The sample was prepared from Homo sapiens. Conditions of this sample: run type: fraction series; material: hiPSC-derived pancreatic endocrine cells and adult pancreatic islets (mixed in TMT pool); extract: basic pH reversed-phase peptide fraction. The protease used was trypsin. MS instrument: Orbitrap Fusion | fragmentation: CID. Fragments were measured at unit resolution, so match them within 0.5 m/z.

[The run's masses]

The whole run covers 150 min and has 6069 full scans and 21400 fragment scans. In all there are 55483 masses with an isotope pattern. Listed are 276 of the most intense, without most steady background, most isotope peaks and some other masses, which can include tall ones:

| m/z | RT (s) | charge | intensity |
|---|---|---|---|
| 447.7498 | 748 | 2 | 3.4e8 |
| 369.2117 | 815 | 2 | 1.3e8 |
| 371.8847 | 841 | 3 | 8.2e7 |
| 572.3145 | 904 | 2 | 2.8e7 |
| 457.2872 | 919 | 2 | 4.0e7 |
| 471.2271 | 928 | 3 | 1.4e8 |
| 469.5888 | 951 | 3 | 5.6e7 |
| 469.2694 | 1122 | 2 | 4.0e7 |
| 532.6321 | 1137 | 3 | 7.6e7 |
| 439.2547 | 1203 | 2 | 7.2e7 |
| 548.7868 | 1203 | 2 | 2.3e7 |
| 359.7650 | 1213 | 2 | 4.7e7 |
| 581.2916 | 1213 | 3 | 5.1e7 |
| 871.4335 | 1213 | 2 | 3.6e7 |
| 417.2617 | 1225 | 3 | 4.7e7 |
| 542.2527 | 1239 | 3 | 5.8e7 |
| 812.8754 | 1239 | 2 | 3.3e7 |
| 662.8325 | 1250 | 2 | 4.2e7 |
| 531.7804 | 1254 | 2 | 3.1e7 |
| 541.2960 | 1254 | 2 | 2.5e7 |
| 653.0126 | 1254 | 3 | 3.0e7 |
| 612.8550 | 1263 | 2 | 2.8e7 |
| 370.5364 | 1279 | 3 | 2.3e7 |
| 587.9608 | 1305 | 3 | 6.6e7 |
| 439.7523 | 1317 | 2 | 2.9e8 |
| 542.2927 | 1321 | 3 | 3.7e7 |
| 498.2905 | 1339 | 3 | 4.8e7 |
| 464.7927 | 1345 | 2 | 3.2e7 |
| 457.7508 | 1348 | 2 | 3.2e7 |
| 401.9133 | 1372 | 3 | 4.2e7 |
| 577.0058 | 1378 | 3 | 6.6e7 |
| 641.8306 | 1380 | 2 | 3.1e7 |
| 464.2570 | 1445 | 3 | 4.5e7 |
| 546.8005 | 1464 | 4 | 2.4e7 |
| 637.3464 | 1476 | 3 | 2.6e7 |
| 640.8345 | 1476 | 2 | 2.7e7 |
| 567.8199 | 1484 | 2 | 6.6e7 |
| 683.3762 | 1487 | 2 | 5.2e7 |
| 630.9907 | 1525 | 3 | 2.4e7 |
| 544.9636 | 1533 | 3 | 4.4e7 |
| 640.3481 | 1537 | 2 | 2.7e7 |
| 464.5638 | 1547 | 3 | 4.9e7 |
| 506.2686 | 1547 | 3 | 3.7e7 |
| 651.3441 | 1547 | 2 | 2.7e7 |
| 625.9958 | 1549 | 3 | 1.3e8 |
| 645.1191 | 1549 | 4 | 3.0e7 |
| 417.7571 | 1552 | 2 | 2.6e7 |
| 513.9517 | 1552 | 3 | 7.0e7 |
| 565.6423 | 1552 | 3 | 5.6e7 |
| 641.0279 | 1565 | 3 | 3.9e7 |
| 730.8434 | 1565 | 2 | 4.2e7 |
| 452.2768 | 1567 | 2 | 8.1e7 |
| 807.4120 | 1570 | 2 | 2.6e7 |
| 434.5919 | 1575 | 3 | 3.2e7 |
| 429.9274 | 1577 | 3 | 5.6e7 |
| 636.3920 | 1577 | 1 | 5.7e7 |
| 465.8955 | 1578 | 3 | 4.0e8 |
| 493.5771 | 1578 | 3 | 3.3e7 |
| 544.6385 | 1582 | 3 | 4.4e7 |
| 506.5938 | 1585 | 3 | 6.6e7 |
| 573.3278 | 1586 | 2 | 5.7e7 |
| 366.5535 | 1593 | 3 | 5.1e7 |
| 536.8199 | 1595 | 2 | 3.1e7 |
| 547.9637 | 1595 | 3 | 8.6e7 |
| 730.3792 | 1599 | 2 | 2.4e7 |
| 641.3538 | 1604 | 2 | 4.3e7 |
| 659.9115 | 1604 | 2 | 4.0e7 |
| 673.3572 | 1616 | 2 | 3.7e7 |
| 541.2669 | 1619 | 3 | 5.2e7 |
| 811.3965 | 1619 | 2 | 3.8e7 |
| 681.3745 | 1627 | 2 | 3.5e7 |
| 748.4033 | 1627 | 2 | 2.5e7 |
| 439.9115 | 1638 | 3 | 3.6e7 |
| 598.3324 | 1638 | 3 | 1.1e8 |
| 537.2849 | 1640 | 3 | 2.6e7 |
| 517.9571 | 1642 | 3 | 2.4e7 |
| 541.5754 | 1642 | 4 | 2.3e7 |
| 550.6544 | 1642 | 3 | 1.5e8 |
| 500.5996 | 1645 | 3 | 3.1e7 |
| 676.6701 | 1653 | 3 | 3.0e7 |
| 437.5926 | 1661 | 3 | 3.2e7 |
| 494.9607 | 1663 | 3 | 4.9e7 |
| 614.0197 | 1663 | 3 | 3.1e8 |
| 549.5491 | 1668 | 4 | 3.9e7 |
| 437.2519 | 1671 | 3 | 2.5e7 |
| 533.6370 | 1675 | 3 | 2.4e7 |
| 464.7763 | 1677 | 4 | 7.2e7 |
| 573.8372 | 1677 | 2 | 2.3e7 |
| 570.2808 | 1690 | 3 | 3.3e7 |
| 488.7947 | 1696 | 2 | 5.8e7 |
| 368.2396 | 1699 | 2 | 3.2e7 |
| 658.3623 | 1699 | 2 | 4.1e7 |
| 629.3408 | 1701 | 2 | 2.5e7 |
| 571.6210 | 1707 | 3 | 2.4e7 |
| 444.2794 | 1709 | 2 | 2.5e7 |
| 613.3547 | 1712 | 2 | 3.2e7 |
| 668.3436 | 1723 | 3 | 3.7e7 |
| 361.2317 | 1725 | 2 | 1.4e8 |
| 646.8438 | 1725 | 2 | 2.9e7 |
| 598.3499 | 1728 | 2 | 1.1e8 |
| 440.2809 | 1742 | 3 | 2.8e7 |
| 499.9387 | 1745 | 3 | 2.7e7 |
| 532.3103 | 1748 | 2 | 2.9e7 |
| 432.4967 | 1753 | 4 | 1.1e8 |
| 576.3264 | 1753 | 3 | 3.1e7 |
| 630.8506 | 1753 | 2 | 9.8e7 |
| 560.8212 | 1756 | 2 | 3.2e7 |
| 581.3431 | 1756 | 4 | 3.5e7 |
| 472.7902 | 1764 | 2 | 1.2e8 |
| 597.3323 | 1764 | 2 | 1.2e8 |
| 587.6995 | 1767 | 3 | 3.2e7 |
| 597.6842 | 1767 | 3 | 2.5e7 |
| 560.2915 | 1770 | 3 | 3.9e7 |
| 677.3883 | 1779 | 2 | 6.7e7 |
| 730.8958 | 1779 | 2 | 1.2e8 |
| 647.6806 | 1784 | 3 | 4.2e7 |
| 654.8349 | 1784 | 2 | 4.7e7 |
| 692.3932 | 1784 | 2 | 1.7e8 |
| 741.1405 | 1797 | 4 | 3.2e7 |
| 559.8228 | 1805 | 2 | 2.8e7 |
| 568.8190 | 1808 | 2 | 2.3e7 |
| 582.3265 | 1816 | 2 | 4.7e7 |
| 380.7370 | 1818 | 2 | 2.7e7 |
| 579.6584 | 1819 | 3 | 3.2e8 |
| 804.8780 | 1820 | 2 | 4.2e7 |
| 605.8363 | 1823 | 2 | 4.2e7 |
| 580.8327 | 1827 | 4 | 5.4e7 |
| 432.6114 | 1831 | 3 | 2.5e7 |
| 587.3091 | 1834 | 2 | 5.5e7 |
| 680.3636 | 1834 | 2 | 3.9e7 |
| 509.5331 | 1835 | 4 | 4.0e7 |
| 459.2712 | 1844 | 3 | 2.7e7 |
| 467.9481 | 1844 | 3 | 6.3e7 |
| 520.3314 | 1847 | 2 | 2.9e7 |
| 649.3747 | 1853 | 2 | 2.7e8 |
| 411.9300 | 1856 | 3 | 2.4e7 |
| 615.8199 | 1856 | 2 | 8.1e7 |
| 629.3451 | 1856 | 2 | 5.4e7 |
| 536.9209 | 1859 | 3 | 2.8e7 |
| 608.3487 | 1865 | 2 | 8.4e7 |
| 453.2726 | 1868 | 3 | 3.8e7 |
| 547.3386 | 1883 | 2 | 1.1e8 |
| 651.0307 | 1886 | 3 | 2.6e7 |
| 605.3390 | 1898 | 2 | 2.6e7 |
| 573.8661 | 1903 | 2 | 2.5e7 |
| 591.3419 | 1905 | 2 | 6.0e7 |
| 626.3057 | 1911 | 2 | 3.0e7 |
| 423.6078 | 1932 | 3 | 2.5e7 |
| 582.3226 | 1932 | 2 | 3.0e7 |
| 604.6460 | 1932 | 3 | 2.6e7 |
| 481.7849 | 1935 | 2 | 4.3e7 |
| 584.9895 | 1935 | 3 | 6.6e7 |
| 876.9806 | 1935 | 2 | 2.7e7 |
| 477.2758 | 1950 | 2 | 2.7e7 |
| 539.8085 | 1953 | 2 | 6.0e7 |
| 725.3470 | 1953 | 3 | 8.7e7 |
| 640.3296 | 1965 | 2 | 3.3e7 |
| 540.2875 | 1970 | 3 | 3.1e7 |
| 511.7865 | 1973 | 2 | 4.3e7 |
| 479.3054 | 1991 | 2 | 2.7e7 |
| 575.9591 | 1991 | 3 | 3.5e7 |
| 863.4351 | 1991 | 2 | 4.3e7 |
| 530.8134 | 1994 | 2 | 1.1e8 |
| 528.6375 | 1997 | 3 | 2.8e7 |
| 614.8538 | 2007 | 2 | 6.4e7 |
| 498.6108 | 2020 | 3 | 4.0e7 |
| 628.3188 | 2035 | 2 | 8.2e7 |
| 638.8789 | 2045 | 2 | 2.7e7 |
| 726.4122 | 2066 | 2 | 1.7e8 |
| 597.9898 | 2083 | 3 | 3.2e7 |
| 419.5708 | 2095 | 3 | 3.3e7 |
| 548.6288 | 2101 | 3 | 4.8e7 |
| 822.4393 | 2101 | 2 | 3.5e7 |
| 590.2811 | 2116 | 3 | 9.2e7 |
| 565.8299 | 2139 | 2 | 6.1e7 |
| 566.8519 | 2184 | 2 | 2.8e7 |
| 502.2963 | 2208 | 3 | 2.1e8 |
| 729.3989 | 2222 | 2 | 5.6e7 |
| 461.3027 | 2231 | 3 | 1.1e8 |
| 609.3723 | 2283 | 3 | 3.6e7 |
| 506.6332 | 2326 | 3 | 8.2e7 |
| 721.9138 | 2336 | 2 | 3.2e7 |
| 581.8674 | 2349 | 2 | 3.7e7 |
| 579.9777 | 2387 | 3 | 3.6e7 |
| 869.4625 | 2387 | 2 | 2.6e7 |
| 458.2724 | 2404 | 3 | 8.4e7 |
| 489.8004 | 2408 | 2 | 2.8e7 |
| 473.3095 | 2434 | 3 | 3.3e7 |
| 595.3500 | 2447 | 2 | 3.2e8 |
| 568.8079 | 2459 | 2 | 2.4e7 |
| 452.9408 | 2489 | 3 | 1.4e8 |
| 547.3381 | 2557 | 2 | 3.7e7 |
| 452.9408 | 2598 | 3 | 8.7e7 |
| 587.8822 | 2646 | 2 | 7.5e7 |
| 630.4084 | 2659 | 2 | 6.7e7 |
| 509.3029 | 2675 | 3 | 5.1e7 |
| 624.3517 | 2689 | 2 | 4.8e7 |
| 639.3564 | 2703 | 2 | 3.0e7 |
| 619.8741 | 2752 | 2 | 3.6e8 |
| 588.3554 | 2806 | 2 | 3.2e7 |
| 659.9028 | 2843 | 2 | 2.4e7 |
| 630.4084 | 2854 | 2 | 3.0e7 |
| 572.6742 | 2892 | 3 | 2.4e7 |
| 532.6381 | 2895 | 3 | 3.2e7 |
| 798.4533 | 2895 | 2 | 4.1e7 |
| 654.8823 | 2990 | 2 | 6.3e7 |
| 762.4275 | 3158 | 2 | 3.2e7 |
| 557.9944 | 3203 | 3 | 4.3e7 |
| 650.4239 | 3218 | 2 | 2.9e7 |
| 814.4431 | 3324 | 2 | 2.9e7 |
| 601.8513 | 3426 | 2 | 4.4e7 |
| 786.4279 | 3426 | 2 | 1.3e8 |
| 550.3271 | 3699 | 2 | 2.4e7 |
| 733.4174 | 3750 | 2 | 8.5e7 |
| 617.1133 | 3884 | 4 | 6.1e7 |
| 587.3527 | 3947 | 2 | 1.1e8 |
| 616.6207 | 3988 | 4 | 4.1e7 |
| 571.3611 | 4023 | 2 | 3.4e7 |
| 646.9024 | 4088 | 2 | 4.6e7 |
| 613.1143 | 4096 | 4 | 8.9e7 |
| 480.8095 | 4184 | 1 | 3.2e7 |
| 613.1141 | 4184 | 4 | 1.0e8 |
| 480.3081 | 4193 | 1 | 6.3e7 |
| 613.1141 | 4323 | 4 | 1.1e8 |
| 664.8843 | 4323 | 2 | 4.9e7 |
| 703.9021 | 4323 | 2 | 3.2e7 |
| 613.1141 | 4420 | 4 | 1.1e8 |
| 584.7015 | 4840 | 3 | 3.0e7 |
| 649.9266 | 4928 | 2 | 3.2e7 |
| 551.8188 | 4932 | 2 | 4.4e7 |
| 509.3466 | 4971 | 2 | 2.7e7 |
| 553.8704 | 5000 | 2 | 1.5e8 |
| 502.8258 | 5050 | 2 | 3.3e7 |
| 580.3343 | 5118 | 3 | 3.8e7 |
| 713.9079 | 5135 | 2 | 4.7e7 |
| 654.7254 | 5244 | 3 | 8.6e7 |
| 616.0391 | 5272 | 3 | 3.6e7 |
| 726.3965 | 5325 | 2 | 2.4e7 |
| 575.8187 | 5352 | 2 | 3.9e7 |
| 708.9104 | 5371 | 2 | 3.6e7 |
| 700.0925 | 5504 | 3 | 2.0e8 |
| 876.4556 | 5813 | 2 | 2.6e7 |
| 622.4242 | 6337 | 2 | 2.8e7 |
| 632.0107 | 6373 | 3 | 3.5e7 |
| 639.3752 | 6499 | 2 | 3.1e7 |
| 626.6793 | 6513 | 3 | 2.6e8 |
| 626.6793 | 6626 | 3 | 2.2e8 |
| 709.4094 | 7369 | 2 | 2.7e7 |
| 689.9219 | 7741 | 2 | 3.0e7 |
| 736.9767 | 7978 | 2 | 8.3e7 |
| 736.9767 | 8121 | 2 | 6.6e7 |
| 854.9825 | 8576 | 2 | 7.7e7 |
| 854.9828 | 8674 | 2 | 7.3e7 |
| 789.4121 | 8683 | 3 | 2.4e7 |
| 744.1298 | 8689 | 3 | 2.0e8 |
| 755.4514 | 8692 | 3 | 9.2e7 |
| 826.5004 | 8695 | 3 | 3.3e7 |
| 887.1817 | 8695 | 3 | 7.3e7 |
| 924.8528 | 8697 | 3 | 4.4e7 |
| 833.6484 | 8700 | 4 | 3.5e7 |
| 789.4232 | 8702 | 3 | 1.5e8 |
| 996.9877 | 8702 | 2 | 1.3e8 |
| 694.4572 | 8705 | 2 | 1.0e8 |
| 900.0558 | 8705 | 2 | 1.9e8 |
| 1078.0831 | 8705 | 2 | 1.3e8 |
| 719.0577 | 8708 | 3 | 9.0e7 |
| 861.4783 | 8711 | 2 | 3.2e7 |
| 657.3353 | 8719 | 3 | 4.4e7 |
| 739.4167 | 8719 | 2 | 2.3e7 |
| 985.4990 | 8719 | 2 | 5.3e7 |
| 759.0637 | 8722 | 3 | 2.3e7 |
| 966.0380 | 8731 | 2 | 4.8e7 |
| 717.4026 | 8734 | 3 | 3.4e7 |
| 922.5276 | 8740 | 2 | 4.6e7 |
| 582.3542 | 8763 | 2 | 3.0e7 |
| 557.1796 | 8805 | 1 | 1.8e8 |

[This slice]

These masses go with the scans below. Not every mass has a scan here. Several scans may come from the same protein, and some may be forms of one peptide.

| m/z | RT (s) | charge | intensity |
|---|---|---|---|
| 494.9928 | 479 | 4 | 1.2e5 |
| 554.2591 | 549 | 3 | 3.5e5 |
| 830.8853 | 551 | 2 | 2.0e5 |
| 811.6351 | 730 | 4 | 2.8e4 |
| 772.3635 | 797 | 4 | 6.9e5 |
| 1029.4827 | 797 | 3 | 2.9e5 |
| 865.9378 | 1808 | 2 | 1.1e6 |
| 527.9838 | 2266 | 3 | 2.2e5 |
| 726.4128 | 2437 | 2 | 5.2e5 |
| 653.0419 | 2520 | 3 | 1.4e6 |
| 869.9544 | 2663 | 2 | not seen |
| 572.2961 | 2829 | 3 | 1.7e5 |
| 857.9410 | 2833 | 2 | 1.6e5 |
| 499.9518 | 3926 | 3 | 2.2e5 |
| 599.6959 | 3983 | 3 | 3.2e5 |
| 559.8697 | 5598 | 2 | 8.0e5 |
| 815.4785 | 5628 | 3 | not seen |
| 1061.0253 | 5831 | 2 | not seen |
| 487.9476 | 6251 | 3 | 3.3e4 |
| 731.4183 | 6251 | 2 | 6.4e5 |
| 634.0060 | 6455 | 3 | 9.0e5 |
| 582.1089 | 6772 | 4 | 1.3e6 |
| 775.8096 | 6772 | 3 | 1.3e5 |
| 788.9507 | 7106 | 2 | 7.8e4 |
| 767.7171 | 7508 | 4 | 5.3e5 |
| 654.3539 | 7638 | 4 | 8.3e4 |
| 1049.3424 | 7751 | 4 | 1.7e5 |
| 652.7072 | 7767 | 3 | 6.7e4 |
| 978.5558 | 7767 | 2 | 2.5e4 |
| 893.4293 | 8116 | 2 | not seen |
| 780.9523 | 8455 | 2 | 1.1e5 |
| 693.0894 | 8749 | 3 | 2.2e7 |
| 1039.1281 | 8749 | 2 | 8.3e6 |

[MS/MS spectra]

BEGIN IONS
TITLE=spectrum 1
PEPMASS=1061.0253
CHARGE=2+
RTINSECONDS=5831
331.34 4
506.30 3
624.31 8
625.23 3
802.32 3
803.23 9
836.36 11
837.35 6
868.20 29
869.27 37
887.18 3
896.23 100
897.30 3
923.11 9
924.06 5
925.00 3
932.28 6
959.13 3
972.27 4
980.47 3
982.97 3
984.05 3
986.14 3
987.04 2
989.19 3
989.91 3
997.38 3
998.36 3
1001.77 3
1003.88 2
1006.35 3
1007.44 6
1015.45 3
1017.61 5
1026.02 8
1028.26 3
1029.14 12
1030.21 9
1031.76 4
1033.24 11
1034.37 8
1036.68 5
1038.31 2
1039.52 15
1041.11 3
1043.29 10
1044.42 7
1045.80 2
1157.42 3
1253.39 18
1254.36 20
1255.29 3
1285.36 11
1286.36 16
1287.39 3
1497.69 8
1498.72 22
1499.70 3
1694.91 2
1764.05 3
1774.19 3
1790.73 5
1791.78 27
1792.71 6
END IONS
Peak annotations: 624.31 b4; 625.23 b4 M+1; 836.36 b6; 837.35 b6 M+1; 868.20 y8; 896.23 y18++; 923.11 b7; 924.06 b7 M+1; 980.47 b8; 1253.39 b11; 1285.36 y13; 1497.69 y15; 1790.73 y18
Shortlist:
  [+229.1629]-TPPVPDSGSAN[+0.9840]GSFFAPSR	possible, 55%

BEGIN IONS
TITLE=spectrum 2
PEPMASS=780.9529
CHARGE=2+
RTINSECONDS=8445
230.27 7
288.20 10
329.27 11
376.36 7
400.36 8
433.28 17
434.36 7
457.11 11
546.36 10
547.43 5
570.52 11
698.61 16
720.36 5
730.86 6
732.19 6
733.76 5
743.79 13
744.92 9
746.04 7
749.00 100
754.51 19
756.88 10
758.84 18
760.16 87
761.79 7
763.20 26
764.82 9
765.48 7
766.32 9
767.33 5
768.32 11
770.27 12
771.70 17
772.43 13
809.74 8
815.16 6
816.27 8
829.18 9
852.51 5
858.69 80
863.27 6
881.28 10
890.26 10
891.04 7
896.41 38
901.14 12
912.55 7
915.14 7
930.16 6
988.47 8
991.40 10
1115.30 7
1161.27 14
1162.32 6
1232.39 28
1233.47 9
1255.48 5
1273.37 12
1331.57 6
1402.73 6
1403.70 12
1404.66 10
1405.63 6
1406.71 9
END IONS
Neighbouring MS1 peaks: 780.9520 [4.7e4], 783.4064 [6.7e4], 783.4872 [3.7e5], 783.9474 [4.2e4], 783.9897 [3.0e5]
Peak annotations: 288.20 y2; 329.27 b1; 457.11 b3; 732.19 y6; 771.70 precursor-H2O++; 829.18 b6; 863.27 y7; 912.55 b7-H2O; 991.40 y8; 1161.27 y10; 1162.32 y10 M+1; 1232.39 y11; 1233.47 y11 M+1; 1255.48 b10-H2O; 1273.37 b10
Shortlist:
  [+229.1629]-VAGLQMTLTELR	confident, 99%

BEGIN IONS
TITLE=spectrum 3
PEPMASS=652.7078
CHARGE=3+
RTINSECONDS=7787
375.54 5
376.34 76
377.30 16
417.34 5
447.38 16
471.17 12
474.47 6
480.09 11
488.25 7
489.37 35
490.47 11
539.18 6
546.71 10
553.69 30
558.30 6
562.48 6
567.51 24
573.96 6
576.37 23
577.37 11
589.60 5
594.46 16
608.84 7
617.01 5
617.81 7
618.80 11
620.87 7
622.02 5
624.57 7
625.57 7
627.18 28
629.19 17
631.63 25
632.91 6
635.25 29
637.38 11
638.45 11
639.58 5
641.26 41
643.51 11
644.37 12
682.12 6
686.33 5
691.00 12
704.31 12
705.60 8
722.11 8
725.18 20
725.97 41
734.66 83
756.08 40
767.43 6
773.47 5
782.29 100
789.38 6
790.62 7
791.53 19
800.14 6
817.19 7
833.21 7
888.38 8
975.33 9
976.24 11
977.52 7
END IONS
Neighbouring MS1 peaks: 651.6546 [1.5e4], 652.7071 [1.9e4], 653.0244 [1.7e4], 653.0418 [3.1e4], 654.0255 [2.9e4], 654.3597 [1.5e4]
Peak annotations: 376.34 y1; 377.30 y1 M+1; 489.37 y2; 490.47 y2 M+1; 562.48 b9++; 576.37 y3; 577.37 y3 M+1; 627.18 b10++; 691.00 b11++; 704.31 y4; 734.66 b12++
Shortlist:
  [+229.1629]-LLSSSASTFEQSIK[+229.1629]	probable, 90%

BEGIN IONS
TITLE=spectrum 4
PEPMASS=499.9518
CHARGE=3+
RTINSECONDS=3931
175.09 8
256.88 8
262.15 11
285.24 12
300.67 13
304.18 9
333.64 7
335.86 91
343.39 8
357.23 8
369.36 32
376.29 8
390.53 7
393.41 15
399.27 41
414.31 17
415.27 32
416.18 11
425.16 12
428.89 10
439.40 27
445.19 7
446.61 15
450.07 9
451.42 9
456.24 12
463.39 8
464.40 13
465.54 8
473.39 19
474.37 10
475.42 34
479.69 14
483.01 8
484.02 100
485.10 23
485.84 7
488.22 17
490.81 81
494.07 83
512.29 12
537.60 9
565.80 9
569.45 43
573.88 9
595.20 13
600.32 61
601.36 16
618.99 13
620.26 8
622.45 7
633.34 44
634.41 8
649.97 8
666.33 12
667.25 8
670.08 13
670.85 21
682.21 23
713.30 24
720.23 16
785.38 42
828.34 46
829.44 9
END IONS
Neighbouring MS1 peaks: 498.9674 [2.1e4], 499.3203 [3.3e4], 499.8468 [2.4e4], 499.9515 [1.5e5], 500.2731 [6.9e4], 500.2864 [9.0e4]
Peak annotations: 175.09 y1; 262.15 y2; 285.24 y5++; 335.86 y6++; 393.41 y7++; 399.27 y3; 414.31 b2; 450.07 y8++; 512.29 y4; 569.45 y5; 600.32 b3; 601.36 b3 M+1; 618.99 b9++; 713.30 b4; 785.38 y7; 828.34 b5; 829.44 b5 M+1
Shortlist:
  [+229.1629]-AIWIDTGIHSR	confident, 99%

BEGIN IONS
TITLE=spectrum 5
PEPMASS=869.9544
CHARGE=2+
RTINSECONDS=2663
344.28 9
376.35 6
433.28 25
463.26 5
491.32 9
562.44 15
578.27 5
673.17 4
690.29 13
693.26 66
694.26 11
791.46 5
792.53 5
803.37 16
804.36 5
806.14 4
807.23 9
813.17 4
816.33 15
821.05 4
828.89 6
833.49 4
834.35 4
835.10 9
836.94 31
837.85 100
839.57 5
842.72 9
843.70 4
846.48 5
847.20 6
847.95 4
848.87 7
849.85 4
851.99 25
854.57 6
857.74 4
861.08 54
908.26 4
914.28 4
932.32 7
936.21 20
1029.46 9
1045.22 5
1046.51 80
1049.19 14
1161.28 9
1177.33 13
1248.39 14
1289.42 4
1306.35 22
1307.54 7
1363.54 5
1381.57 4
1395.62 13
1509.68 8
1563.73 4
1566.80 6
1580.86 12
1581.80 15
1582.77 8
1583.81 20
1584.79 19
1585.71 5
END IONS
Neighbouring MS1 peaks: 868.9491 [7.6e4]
Peak annotations: 344.28 b1; 376.35 y1; 433.28 y2; 463.26 a2; 491.32 b2; 562.44 y3; 578.27 b3; 673.17 y4-NH3; 690.29 y4; 693.26 b4; 694.26 b4 M+1; 803.37 y5; 804.36 y5 M+1; 807.23 b5; 861.08 precursor-H2O++; 908.26 a6; 914.28 y6-H2O; 932.32 y6; 936.21 b6; 1029.46 y7-NH3; 1046.51 y7; 1049.19 b7; 1161.28 y8; 1177.33 b8; 1248.39 y9; 1289.42 b9-NH3; 1306.35 b9; 1307.54 b9 M+1; 1363.54 b10; 1395.62 y10
Shortlist:
  [+229.1629]-NFSDNQ[+0.9840]LQEGK[+229.1629]	probable, 95%
  [+229.1629]-NFSDN[+0.9840]QLQEGK[+229.1629]	unlikely, 5%

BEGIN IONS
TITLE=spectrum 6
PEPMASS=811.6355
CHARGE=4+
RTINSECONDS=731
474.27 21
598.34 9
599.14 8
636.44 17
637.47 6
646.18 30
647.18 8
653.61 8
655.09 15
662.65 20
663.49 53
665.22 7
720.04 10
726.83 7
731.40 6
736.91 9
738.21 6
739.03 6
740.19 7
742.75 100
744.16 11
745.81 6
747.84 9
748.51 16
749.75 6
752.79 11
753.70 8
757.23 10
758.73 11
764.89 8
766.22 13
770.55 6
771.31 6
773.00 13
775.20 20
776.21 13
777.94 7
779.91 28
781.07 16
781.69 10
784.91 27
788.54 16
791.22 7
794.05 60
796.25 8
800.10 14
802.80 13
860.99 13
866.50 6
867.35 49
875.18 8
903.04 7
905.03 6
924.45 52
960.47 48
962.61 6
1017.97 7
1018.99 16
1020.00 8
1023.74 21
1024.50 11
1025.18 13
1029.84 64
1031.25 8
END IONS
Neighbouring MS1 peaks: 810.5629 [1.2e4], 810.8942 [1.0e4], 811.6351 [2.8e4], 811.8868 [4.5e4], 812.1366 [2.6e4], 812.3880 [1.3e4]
Peak annotations: 474.27 b2; 598.34 y10++; 646.18 b4; 647.18 b4 M+1; 742.75 y17+++; 757.23 b5-H2O; 775.20 b5; 776.21 b5 M+1; 903.04 b12++; 924.45 y22+++; 960.47 b13++; 1025.18 b14++
Shortlist:
  [+229.1629]-EDGN[+0.9840]EEDK[+229.1629]ENQGDETQGQQPPQRR	probable, 95%

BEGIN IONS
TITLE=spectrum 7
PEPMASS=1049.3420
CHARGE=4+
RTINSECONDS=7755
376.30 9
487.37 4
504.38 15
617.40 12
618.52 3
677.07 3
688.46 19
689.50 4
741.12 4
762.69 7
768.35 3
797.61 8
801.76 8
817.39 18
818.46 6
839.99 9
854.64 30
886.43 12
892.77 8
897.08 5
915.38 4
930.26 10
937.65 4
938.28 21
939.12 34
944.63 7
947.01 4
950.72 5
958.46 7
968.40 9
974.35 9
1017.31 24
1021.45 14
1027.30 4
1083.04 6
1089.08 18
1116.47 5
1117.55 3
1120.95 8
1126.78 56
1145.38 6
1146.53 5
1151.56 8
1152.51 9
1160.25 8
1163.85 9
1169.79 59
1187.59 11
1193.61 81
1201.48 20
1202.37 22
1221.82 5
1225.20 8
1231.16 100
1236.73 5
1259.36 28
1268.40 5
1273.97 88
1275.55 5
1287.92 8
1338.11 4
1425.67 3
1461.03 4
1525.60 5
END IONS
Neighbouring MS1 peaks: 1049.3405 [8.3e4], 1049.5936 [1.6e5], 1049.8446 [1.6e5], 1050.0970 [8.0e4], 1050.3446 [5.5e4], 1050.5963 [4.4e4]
Peak annotations: 376.30 y1; 487.37 y2-NH3; 504.38 y2; 617.40 y3; 618.52 y3 M+1; 677.07 b6++; 688.46 y4; 689.50 y4 M+1; 741.12 b7++; 797.61 b8++; 801.76 b17+++; 817.39 y5; 818.46 y5 M+1; 854.64 b9++; 892.77 b20+++; 897.08 y15++; 937.65 y16-H2O++; 944.63 b2; 974.35 b23+++; 1017.31 b24+++ or y18-NH3++; 1089.08 b26+++; 1126.78 b27+++; 1152.51 b16++; 1160.25 y21++; 1169.79 b28+++; 1193.61 b29+++; 1201.48 b17++; 1221.82 b5-H2O; 1231.16 b30+++; 1259.36 b18++; 1273.97 b31+++; 1287.92 b19++; 1461.03 b23++; 1525.60 b24++
Shortlist:
  [+229.1629]-K[+229.1629]K[+229.1629]PTPIQLNPAPDGSAVN[+0.9840]GTSSAETNLEALQK[+229.1629]	likely, 80%

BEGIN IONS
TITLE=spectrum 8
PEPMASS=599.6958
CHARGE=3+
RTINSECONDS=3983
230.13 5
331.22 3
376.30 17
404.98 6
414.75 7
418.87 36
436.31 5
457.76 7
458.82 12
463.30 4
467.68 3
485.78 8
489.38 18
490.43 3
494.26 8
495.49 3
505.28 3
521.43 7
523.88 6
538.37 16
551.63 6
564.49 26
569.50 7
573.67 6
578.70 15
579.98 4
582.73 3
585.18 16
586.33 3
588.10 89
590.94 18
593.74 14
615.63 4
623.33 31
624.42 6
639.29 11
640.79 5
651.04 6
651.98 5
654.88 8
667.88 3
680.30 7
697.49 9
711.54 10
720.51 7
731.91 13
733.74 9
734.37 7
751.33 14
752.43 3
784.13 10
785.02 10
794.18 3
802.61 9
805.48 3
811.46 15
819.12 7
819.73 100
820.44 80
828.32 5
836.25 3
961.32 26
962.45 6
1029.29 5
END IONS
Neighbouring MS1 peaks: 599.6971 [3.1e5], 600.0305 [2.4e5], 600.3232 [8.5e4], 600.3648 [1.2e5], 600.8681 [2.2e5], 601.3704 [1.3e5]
Peak annotations: 331.22 b1; 376.30 y1; 418.87 b5++; 489.38 y2; 490.43 y2 M+1; 494.26 b2; 523.88 b7++; 588.10 y8++; 593.74 precursor-H2O+++; 623.33 b3; 624.42 b3 M+1; 654.88 b9++; 680.30 b4; 711.54 b10++; 733.74 y10++; 751.33 y4; 752.43 y4 M+1; 836.25 b5; 961.32 y6; 962.45 y6 M+1
Shortlist:
  [+229.1629]-TYEGRPIYVLK[+229.1629]	confident, 99%

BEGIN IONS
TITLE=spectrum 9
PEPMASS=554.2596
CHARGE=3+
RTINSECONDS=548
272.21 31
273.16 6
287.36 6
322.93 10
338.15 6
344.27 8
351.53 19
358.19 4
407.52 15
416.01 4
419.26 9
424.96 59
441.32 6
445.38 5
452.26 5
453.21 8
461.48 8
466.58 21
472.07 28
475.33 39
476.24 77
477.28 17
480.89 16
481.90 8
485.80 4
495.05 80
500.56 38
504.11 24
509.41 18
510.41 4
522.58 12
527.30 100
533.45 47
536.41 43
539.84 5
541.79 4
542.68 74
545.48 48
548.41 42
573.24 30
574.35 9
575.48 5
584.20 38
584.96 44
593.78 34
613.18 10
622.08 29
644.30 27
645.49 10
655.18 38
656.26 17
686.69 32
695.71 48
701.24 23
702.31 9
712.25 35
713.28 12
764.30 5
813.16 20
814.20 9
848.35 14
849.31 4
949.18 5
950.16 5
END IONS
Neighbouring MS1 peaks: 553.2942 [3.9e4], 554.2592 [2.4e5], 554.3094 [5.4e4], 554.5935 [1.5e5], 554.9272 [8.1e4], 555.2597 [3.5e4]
Peak annotations: 272.21 y2; 358.19 b2; 407.52 y7++; 424.96 b7++; 475.33 b8++; 480.89 y8++; 509.41 y9++; 548.41 precursor-H2O+++; 573.24 b4; 574.35 b4 M+1; 644.30 b5; 645.49 b5 M+1; 655.18 y5; 656.26 y5 M+1; 695.71 b12++; 701.24 b6; 702.31 b6 M+1; 712.25 y6; 713.28 y6 M+1; 813.16 y7; 814.20 y7 M+1; 848.35 b7; 849.31 b7 M+1
Shortlist:
  [+229.1629]-GASQAGM[+15.9949]TGYGM[+31.9898]PR	probable, 85%

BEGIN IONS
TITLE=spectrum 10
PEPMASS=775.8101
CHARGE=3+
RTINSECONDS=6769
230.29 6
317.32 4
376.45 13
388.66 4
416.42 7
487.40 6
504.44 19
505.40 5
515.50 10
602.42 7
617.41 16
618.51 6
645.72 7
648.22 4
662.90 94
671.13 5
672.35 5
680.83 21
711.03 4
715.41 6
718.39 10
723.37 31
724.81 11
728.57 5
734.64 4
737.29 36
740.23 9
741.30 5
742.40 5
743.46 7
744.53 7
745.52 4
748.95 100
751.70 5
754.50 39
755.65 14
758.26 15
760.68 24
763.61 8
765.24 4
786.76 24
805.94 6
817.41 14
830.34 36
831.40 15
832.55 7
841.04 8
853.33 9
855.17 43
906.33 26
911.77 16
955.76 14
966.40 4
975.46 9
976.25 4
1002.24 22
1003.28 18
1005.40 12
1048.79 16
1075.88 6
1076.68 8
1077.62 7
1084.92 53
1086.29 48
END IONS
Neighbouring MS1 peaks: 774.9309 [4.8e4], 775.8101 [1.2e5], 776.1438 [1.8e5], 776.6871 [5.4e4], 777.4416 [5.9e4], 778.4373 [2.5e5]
Peak annotations: 317.32 b1; 376.45 y1; 416.42 b2; 504.44 y2; 505.40 y2 M+1; 515.50 b3; 602.42 b4; 617.41 y3; 618.51 y3 M+1; 662.90 y7++; 680.83 b9++; 715.41 b5; 737.29 b10++; 748.95 y9++; 754.50 y4; 755.65 y4 M+1; 786.76 b11++; 805.94 y10++; 830.34 b6; 831.40 b6 M+1; 853.33 y5 or y11-H2O++; 855.17 b12++; 906.33 y12++; 911.77 b13++; 955.76 y13++; 975.46 b14++; 1005.40 y14++
Shortlist:
  [+229.1629]-SVVSLDGDK[+229.1629]LVHIQK[+229.1629]	confident, 99%

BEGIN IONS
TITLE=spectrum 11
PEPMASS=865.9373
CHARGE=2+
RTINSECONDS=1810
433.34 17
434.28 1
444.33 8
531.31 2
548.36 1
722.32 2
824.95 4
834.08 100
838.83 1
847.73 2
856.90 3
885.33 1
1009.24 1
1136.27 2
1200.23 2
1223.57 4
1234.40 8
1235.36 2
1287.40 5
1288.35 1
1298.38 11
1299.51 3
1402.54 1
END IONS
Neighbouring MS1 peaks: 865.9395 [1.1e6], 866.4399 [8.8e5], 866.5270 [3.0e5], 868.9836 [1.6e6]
Peak annotations: 433.34 y2; 434.28 y2 M+1; 444.33 b2; 722.32 y5; 856.90 precursor-H2O++; 1287.40 y10; 1288.35 y10 M+1; 1298.38 b10; 1299.51 b10 M+1
Shortlist:
  [+229.1629]-VDSPM[+15.9949]AYSSN[+0.9840]GK[+229.1629]	probable, 95%
  [+229.1629]-VDSP[+15.9949]MAYSSN[+0.9840]GK[+229.1629]	unlikely, 5%

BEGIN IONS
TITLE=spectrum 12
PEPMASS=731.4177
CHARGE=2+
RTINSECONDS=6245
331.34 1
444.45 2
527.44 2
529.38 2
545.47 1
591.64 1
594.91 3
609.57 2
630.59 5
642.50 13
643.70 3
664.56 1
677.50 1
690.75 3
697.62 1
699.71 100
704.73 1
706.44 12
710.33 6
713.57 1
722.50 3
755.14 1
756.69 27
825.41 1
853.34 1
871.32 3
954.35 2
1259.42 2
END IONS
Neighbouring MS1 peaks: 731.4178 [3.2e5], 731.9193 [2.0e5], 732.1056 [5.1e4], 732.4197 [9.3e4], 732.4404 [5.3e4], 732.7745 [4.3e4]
Peak annotations: 706.44 b4; 722.50 precursor-H2O++; 756.69 y8
Shortlist:
  [+229.1629]-TLM[+15.9949]N[+0.9840]LGGLAVAR	confident, 99%

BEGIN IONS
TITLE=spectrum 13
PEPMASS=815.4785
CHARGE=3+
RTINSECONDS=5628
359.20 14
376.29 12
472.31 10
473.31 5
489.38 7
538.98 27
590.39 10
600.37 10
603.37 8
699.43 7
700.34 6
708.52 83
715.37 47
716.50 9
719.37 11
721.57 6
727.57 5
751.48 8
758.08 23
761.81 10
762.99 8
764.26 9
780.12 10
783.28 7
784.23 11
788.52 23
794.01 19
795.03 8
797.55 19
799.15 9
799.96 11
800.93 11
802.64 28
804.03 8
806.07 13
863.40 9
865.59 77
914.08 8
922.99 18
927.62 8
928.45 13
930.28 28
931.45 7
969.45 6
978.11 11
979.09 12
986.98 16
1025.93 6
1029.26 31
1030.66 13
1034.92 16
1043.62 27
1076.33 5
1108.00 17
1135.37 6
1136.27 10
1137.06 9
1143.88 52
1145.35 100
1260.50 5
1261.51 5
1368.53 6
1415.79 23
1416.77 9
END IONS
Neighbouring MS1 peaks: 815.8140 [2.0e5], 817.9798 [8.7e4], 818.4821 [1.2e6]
Peak annotations: 359.20 b1; 376.29 y1; 472.31 b2; 489.38 y2; 538.98 y5++; 590.39 y3; 600.37 b3; 603.37 y6++; 699.43 y8-H2O++; 708.52 y8++; 715.37 b4; 716.50 b4 M+1; 719.37 y4; 758.08 y9++; 863.40 b11++; 865.59 y11++; 914.08 y12-H2O++; 922.99 y12++; 928.45 b12++; 930.28 b6; 931.45 b6 M+1; 969.45 b13-H2O++; 986.98 y13++; 1029.26 b7; 1034.92 b14++ or y14-H2O++; 1043.62 y14++; 1368.53 b10; 1415.79 y8; 1416.77 y8 M+1
Shortlist:
  [+229.1629]-EIQDSQVPLEK[+229.1629]ETLK[+229.1629]	confident, 99%

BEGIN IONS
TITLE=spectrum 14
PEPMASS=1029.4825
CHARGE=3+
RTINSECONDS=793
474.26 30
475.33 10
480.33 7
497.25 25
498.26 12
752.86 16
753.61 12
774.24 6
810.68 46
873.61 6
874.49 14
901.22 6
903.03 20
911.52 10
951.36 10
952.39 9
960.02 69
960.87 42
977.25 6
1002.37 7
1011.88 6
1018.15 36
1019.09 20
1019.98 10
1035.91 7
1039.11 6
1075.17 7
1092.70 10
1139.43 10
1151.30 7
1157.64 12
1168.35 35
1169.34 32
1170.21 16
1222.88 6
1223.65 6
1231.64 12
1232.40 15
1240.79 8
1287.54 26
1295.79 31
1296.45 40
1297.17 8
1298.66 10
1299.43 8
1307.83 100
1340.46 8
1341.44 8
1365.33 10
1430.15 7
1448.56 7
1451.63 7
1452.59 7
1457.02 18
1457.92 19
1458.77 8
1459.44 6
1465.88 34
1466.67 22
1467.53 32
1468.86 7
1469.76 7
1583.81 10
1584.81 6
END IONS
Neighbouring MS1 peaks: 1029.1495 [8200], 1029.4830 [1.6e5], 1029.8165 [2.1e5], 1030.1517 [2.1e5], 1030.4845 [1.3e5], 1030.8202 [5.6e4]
Peak annotations: 474.26 b2; 475.33 b2 M+1; 480.33 y4-NH3; 497.25 y4; 752.86 b9++; 774.24 b5; 810.68 y7; 951.36 b13-NH3++ or b13-H2O++; 960.02 b13++; 1018.15 b7; 1019.09 b7 M+1; 1075.17 b15++; 1092.70 y17++; 1139.43 b16++; 1168.35 y10; 1169.34 y10 M+1; 1231.64 b18++; 1295.79 b19++; 1340.46 y12; 1451.63 y13-NH3; 1452.59 y13-NH3 M+1; 1457.02 b22++; 1468.86 y13; 1469.76 y13 M+1
Shortlist:
  [+229.1629]-EDGNEEDK[+229.1629]ENQGDETQGQQPPQR	confident, 99%

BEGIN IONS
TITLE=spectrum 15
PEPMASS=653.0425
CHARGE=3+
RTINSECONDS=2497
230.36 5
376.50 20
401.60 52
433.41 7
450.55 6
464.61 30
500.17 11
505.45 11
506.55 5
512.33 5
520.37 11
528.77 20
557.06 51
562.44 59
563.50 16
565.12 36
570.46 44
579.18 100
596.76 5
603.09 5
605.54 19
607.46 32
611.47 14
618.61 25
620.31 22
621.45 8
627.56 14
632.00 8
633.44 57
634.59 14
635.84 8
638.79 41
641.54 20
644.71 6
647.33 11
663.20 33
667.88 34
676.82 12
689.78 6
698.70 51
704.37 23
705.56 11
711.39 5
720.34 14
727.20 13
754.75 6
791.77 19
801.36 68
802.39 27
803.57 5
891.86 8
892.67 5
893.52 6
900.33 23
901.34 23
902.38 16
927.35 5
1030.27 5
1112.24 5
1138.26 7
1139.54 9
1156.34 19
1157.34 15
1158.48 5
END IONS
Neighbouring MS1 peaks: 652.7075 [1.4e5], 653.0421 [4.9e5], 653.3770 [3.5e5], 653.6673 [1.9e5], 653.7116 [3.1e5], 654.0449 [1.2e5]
Peak annotations: 376.50 y1; 401.60 y6++; 464.61 b6++; 500.17 b7++; 505.45 y2; 528.77 b8++; 562.44 y3; 563.50 y3 M+1; 579.18 b9++; 611.47 b3-NH3; 618.61 b10-H2O++; 627.56 b10++; 633.44 y4; 634.59 y4 M+1; 647.33 precursor-H2O+++; 663.20 b11++; 698.70 b12++; 704.37 y5; 705.56 y5 M+1; 727.20 b13++; 791.77 b14++; 801.36 y6; 802.39 y6 M+1
Shortlist:
  [+229.1629]-LREGLEAGTPAAGEK[+229.1629]	confident, 99%

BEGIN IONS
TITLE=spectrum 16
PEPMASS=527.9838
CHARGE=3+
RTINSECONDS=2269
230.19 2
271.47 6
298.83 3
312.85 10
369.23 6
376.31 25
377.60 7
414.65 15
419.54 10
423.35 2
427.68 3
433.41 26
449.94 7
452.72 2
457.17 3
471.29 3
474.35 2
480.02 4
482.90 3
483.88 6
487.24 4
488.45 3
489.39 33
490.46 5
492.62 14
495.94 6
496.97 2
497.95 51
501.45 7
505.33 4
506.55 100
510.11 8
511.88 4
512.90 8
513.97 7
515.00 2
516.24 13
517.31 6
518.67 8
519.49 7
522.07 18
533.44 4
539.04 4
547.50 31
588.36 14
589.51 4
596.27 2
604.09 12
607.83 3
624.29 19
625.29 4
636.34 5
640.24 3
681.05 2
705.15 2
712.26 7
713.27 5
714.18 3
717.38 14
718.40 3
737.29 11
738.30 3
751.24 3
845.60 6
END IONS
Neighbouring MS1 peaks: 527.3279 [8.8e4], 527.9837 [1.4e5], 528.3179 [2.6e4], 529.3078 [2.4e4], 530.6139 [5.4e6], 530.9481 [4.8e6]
Peak annotations: 312.85 b3++; 376.31 y1; 433.41 b5++; 487.24 b2; 489.39 y2; 490.46 y2 M+1; 497.95 b6++; 522.07 precursor-H2O+++; 547.50 b7++; 588.36 y3; 589.51 y3 M+1; 596.27 a3; 604.09 b8++ or y8-H2O++; 624.29 b3; 625.29 b3 M+1; 717.38 y4; 718.40 y4 M+1; 737.29 b4; 738.30 b4 M+1; 845.60 y5
Shortlist:
  [+229.1629]-QEHIQEVLK[+229.1629]	confident, 99%

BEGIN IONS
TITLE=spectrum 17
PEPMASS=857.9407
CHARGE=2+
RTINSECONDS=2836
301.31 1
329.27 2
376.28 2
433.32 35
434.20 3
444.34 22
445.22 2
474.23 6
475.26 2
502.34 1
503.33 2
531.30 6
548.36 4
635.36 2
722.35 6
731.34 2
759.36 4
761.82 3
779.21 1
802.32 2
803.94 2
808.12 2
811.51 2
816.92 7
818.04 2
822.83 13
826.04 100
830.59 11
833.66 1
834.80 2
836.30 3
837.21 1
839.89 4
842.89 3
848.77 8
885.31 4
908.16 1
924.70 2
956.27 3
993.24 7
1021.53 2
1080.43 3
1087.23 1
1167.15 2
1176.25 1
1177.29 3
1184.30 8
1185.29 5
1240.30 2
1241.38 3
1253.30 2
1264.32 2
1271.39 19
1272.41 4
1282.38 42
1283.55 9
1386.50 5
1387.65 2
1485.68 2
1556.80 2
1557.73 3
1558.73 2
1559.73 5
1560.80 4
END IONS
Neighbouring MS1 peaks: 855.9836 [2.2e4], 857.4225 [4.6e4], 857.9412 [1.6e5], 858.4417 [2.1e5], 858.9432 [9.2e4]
Compared with scan 11, this peptide measures about 15.99 Da lighter. The peaks in common include that scan's b2, y2 and y5. Moved by the same mass: that scan's b10 to 1282.38, y10 to 1271.39.
Peak annotations: 329.27 b1; 376.28 y1; 433.32 y2; 434.20 y2 M+1; 444.34 b2; 445.22 b2 M+1; 548.36 y3; 635.36 y4; 722.35 y5; 759.36 b5; 830.59 b6; 885.31 y6; 956.27 y7; 1080.43 b8; 1184.30 y9; 1185.29 y9 M+1; 1271.39 y10; 1272.41 y10 M+1; 1282.38 b10; 1283.55 b10 M+1; 1386.50 y11; 1387.65 y11 M+1
Shortlist:
  [+229.1629]-VDSPMAYSSN[+0.9840]GK[+229.1629]	confident, 99%

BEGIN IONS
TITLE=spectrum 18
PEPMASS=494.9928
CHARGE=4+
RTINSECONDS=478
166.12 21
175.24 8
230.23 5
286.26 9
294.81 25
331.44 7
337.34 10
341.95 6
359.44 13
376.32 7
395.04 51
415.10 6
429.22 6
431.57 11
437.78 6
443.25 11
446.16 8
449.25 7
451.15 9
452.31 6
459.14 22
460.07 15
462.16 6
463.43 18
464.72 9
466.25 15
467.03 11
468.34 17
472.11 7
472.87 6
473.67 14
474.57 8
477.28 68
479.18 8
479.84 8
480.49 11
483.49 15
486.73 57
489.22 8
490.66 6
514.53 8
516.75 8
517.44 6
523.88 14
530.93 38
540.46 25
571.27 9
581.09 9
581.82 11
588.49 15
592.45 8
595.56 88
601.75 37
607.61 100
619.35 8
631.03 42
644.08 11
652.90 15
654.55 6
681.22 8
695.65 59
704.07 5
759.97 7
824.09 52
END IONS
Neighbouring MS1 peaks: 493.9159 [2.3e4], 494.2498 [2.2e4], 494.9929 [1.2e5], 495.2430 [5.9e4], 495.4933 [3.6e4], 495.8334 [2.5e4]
Peak annotations: 175.24 y1; 294.81 y4++; 337.34 b4++; 359.44 b1 or y5++; 395.04 y6++; 517.44 b3; 523.88 y8++; 530.93 b7++; 588.49 y4 or y9++; 595.56 b8++; 601.75 b13+++; 631.03 b9++; 652.90 y10++; 695.65 b10++; 824.09 b12++
Shortlist:
  [+229.1629]-ESAREEEEAEQERR	confident, 99%

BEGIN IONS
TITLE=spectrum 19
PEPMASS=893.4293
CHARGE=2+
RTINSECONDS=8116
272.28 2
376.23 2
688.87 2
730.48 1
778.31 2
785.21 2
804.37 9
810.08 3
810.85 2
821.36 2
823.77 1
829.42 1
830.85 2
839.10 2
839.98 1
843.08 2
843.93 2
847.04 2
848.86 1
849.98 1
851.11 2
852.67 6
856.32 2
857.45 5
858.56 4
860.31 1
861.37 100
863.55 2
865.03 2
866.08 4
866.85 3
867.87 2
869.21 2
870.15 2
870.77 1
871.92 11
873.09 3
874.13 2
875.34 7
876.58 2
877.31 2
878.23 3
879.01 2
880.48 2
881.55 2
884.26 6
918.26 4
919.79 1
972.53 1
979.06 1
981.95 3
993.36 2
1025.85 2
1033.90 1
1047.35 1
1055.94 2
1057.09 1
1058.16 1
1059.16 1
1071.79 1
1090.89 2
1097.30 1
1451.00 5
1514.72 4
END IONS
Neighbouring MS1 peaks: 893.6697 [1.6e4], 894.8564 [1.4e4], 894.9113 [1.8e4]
Peak annotations: 804.37 b5; 884.26 precursor-H2O++; 1514.72 b10
Shortlist:
  [+229.1629]-TLNMDM[+15.9949]FTWEPR	probable, 90%

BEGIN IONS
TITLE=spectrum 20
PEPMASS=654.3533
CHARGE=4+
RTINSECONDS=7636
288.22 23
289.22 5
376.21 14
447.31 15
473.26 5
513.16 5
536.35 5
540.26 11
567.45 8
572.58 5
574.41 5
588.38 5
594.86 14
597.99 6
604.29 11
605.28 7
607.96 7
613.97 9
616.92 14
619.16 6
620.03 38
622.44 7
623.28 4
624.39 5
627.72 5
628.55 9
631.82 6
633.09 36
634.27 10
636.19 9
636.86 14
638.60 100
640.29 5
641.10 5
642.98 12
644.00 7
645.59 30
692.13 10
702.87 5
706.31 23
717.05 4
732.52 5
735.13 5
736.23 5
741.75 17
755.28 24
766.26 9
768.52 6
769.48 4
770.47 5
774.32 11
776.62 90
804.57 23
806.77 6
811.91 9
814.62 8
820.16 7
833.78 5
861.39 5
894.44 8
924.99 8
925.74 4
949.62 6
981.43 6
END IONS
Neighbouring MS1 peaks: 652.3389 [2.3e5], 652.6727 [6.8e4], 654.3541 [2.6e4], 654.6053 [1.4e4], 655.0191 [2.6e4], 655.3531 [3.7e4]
Peak annotations: 288.22 y2; 540.26 y4; 692.13 b4; 766.26 y6; 804.57 b10++; 894.44 y7; 924.99 b12++; 981.43 b13++
Shortlist:
  [+229.1629]-M[+15.9949]EVSQEDDK[+229.1629]ALQLLHDIR	confident, 99%

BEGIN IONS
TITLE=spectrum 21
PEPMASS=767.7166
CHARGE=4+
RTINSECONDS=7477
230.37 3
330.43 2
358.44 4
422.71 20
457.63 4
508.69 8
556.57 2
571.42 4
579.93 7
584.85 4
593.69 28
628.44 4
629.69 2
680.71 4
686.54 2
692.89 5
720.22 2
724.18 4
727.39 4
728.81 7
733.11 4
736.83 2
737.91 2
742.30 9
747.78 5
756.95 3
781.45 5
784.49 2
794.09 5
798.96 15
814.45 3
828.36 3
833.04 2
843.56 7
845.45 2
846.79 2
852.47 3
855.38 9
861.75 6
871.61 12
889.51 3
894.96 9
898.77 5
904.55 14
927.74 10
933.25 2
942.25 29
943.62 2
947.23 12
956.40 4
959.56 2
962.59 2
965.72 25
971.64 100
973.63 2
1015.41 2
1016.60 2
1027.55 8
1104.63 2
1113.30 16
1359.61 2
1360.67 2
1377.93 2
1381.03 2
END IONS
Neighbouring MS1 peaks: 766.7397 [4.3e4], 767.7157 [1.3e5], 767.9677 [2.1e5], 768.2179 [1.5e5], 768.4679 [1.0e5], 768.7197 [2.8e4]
Peak annotations: 422.71 y5++; 508.69 y7++; 593.69 b7++; 628.44 b4; 727.39 b5; 742.30 b10++; 784.49 y12-H2O++; 798.96 b11++; 828.36 b6; 843.56 y5; 855.38 b12++; 871.61 y20+++; 894.96 b19+++; 904.55 y21+++; 927.74 b20+++; 942.25 y15++; 962.59 b14++; 965.72 b21+++; 1113.30 b17++; 1359.61 y10; 1360.67 y10 M+1
Shortlist:
  [+229.1629]-QVGNVTK[+229.1629]PTVIISQEGDK[+229.1629]VVIR	confident, 99%

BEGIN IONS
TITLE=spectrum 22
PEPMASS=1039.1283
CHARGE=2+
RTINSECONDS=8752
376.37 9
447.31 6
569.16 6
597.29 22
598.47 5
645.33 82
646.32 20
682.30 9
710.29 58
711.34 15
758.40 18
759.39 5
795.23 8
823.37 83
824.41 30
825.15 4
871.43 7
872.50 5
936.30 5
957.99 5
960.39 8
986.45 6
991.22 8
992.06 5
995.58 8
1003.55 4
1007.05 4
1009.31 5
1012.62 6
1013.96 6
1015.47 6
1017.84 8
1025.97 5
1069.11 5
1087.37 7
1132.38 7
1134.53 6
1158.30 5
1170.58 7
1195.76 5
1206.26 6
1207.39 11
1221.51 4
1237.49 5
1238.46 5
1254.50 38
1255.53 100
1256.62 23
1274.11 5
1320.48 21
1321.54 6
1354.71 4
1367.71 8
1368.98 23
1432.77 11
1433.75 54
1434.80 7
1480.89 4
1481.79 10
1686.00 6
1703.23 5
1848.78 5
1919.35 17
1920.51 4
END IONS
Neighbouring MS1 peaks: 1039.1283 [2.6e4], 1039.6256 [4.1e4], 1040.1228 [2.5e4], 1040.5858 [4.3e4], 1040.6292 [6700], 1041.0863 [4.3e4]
Peak annotations: 376.37 y1; 447.31 y2; 569.16 a3; 597.29 b3; 598.47 b3 M+1; 645.33 y4; 646.32 y4 M+1; 682.30 a4; 710.29 b4; 711.34 b4 M+1; 758.40 y5; 759.39 y5 M+1; 823.37 b5; 824.41 b5 M+1; 871.43 y6; 872.50 y6 M+1; 1254.50 y10; 1367.71 y11; 1432.77 b11; 1480.89 y12
Shortlist:
  [+229.1629]-YGFLLPASQIIPTAK[+229.1629]	confident, 99%

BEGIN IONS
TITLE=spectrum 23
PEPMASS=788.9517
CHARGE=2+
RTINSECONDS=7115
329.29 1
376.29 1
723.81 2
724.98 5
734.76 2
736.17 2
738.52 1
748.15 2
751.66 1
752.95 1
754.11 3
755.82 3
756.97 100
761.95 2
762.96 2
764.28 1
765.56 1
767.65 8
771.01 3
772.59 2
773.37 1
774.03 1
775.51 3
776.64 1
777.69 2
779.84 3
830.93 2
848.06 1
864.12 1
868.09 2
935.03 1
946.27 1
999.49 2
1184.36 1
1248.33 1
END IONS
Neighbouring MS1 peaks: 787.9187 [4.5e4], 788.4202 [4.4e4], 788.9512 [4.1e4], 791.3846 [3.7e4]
Peak annotations: 779.84 precursor-H2O++
Shortlist:
  [+229.1629]-VAGLQM[+15.9949]TLTELR	possible, 60%
  [+229.1629]-VADQQSTLEK[+229.1629]	unlikely, 5%

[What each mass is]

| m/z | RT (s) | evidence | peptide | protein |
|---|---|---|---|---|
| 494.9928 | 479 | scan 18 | [+229.1629]-ESAREEEEAEQERR | VGF |
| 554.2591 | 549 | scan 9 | [+229.1629]-GASQAGM[+15.9949]TGYGM[+31.9898]PR | TAGLN2 (or a close relative) |
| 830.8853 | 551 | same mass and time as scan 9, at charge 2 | [+229.1629]-GASQAGM[+15.9949]TGYGM[+31.9898]PR | TAGLN2 (or a close relative) |
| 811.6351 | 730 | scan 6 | [+229.1629]-EDGN[+0.9840]EEDK[+229.1629]ENQGDETQGQQPPQRR | YBX1 |
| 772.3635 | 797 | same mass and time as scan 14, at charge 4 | [+229.1629]-EDGNEEDK[+229.1629]ENQGDETQGQQPPQR | YBX1 |
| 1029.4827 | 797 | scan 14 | [+229.1629]-EDGNEEDK[+229.1629]ENQGDETQGQQPPQR | YBX1 |
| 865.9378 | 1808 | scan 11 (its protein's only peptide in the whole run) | [+229.1629]-VDSPM[+15.9949]AYSSN[+0.9840]GK[+229.1629] (site uncertain) | OCLN (rests on one peptide) |
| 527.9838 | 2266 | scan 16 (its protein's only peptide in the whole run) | [+229.1629]-QEHIQEVLK[+229.1629] | DOCK4 (rests on one peptide) |
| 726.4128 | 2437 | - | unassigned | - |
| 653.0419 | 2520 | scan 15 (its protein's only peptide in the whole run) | [+229.1629]-LREGLEAGTPAAGEK[+229.1629] | MED24 (rests on one peptide) |
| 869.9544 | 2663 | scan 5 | [+229.1629]-NFSDNQ[+0.9840]LQEGK[+229.1629] (site uncertain) | TAGLN2 |
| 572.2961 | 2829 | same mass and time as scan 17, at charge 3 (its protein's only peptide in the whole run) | [+229.1629]-VDSPMAYSSN[+0.9840]GK[+229.1629] | OCLN (rests on one peptide) |
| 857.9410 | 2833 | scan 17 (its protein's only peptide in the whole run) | [+229.1629]-VDSPMAYSSN[+0.9840]GK[+229.1629] | OCLN (rests on one peptide) |
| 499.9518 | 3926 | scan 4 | [+229.1629]-AIWIDTGIHSR | CPA1 (or a close relative) |
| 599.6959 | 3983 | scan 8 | [+229.1629]-TYEGRPIYVLK[+229.1629] | CPA1 |
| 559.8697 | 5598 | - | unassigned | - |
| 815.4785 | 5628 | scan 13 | [+229.1629]-EIQDSQVPLEK[+229.1629]ETLK[+229.1629] | NES |
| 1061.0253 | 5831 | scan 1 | [+229.1629]-TPPVPDSGSAN[+0.9840]GSFFAPSR (uncertain) | MID1IP1, if the peptide is right |
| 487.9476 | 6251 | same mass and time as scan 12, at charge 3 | [+229.1629]-TLM[+15.9949]N[+0.9840]LGGLAVAR | TAGLN2 |
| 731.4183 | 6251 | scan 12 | [+229.1629]-TLM[+15.9949]N[+0.9840]LGGLAVAR | TAGLN2 |
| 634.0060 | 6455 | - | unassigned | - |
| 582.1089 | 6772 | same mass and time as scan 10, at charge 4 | [+229.1629]-SVVSLDGDK[+229.1629]LVHIQK[+229.1629] | FABP7 |
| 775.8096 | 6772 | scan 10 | [+229.1629]-SVVSLDGDK[+229.1629]LVHIQK[+229.1629] | FABP7 |
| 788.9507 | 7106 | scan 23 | [+229.1629]-VAGLQM[+15.9949]TLTELR (uncertain) | KDM5C, if the peptide is right |
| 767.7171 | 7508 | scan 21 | [+229.1629]-QVGNVTK[+229.1629]PTVIISQEGDK[+229.1629]VVIR | FABP7 |
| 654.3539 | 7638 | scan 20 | [+229.1629]-M[+15.9949]EVSQEDDK[+229.1629]ALQLLHDIR | CIT |
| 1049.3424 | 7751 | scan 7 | [+229.1629]-K[+229.1629]K[+229.1629]PTPIQLNPAPDGSAVN[+0.9840]GTSSAETNLEALQK[+229.1629] (uncertain) | MAP2K1, if the peptide is right |
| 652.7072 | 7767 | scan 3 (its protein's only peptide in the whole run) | [+229.1629]-LLSSSASTFEQSIK[+229.1629] | TMEM67 (rests on one peptide) |
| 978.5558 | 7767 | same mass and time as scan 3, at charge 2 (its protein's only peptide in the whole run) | [+229.1629]-LLSSSASTFEQSIK[+229.1629] | TMEM67 (rests on one peptide) |
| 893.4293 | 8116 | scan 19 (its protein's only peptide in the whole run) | [+229.1629]-TLNMDM[+15.9949]FTWEPR | EDIL3 (rests on one peptide) |
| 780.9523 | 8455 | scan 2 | [+229.1629]-VAGLQMTLTELR | KDM5C |
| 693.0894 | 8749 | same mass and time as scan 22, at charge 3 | [+229.1629]-YGFLLPASQIIPTAK[+229.1629] | CPA1 |
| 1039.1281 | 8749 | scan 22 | [+229.1629]-YGFLLPASQIIPTAK[+229.1629] | CPA1 |

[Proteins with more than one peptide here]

- Scans 4, 8 and 22: 3 peptides of Carboxypeptidase A1 (CPA1, P15085). These scans cover residues 151-161, 171-181 and 387-401 of its 419 residues. 1 of the peptides could also come from a close relative.
- Scans 5, 9 and 12: 3 peptides of Transgelin-2 (TAGLN2, P37802). These scans cover residues 128-139, 161-171 and 183-196 of its 199 residues. 1 of the peptides could also come from a close relative.
- Scans 6 and 14: 2 peptides of Y-box-binding protein 1 (YBX1, P67809). These scans cover residues 257-280 of its 324 residues.
- Scans 10 and 21: 2 peptides of Fatty acid-binding protein, brain (FABP7, O15540). These scans cover residues 32-53 and 83-97 of its 132 residues.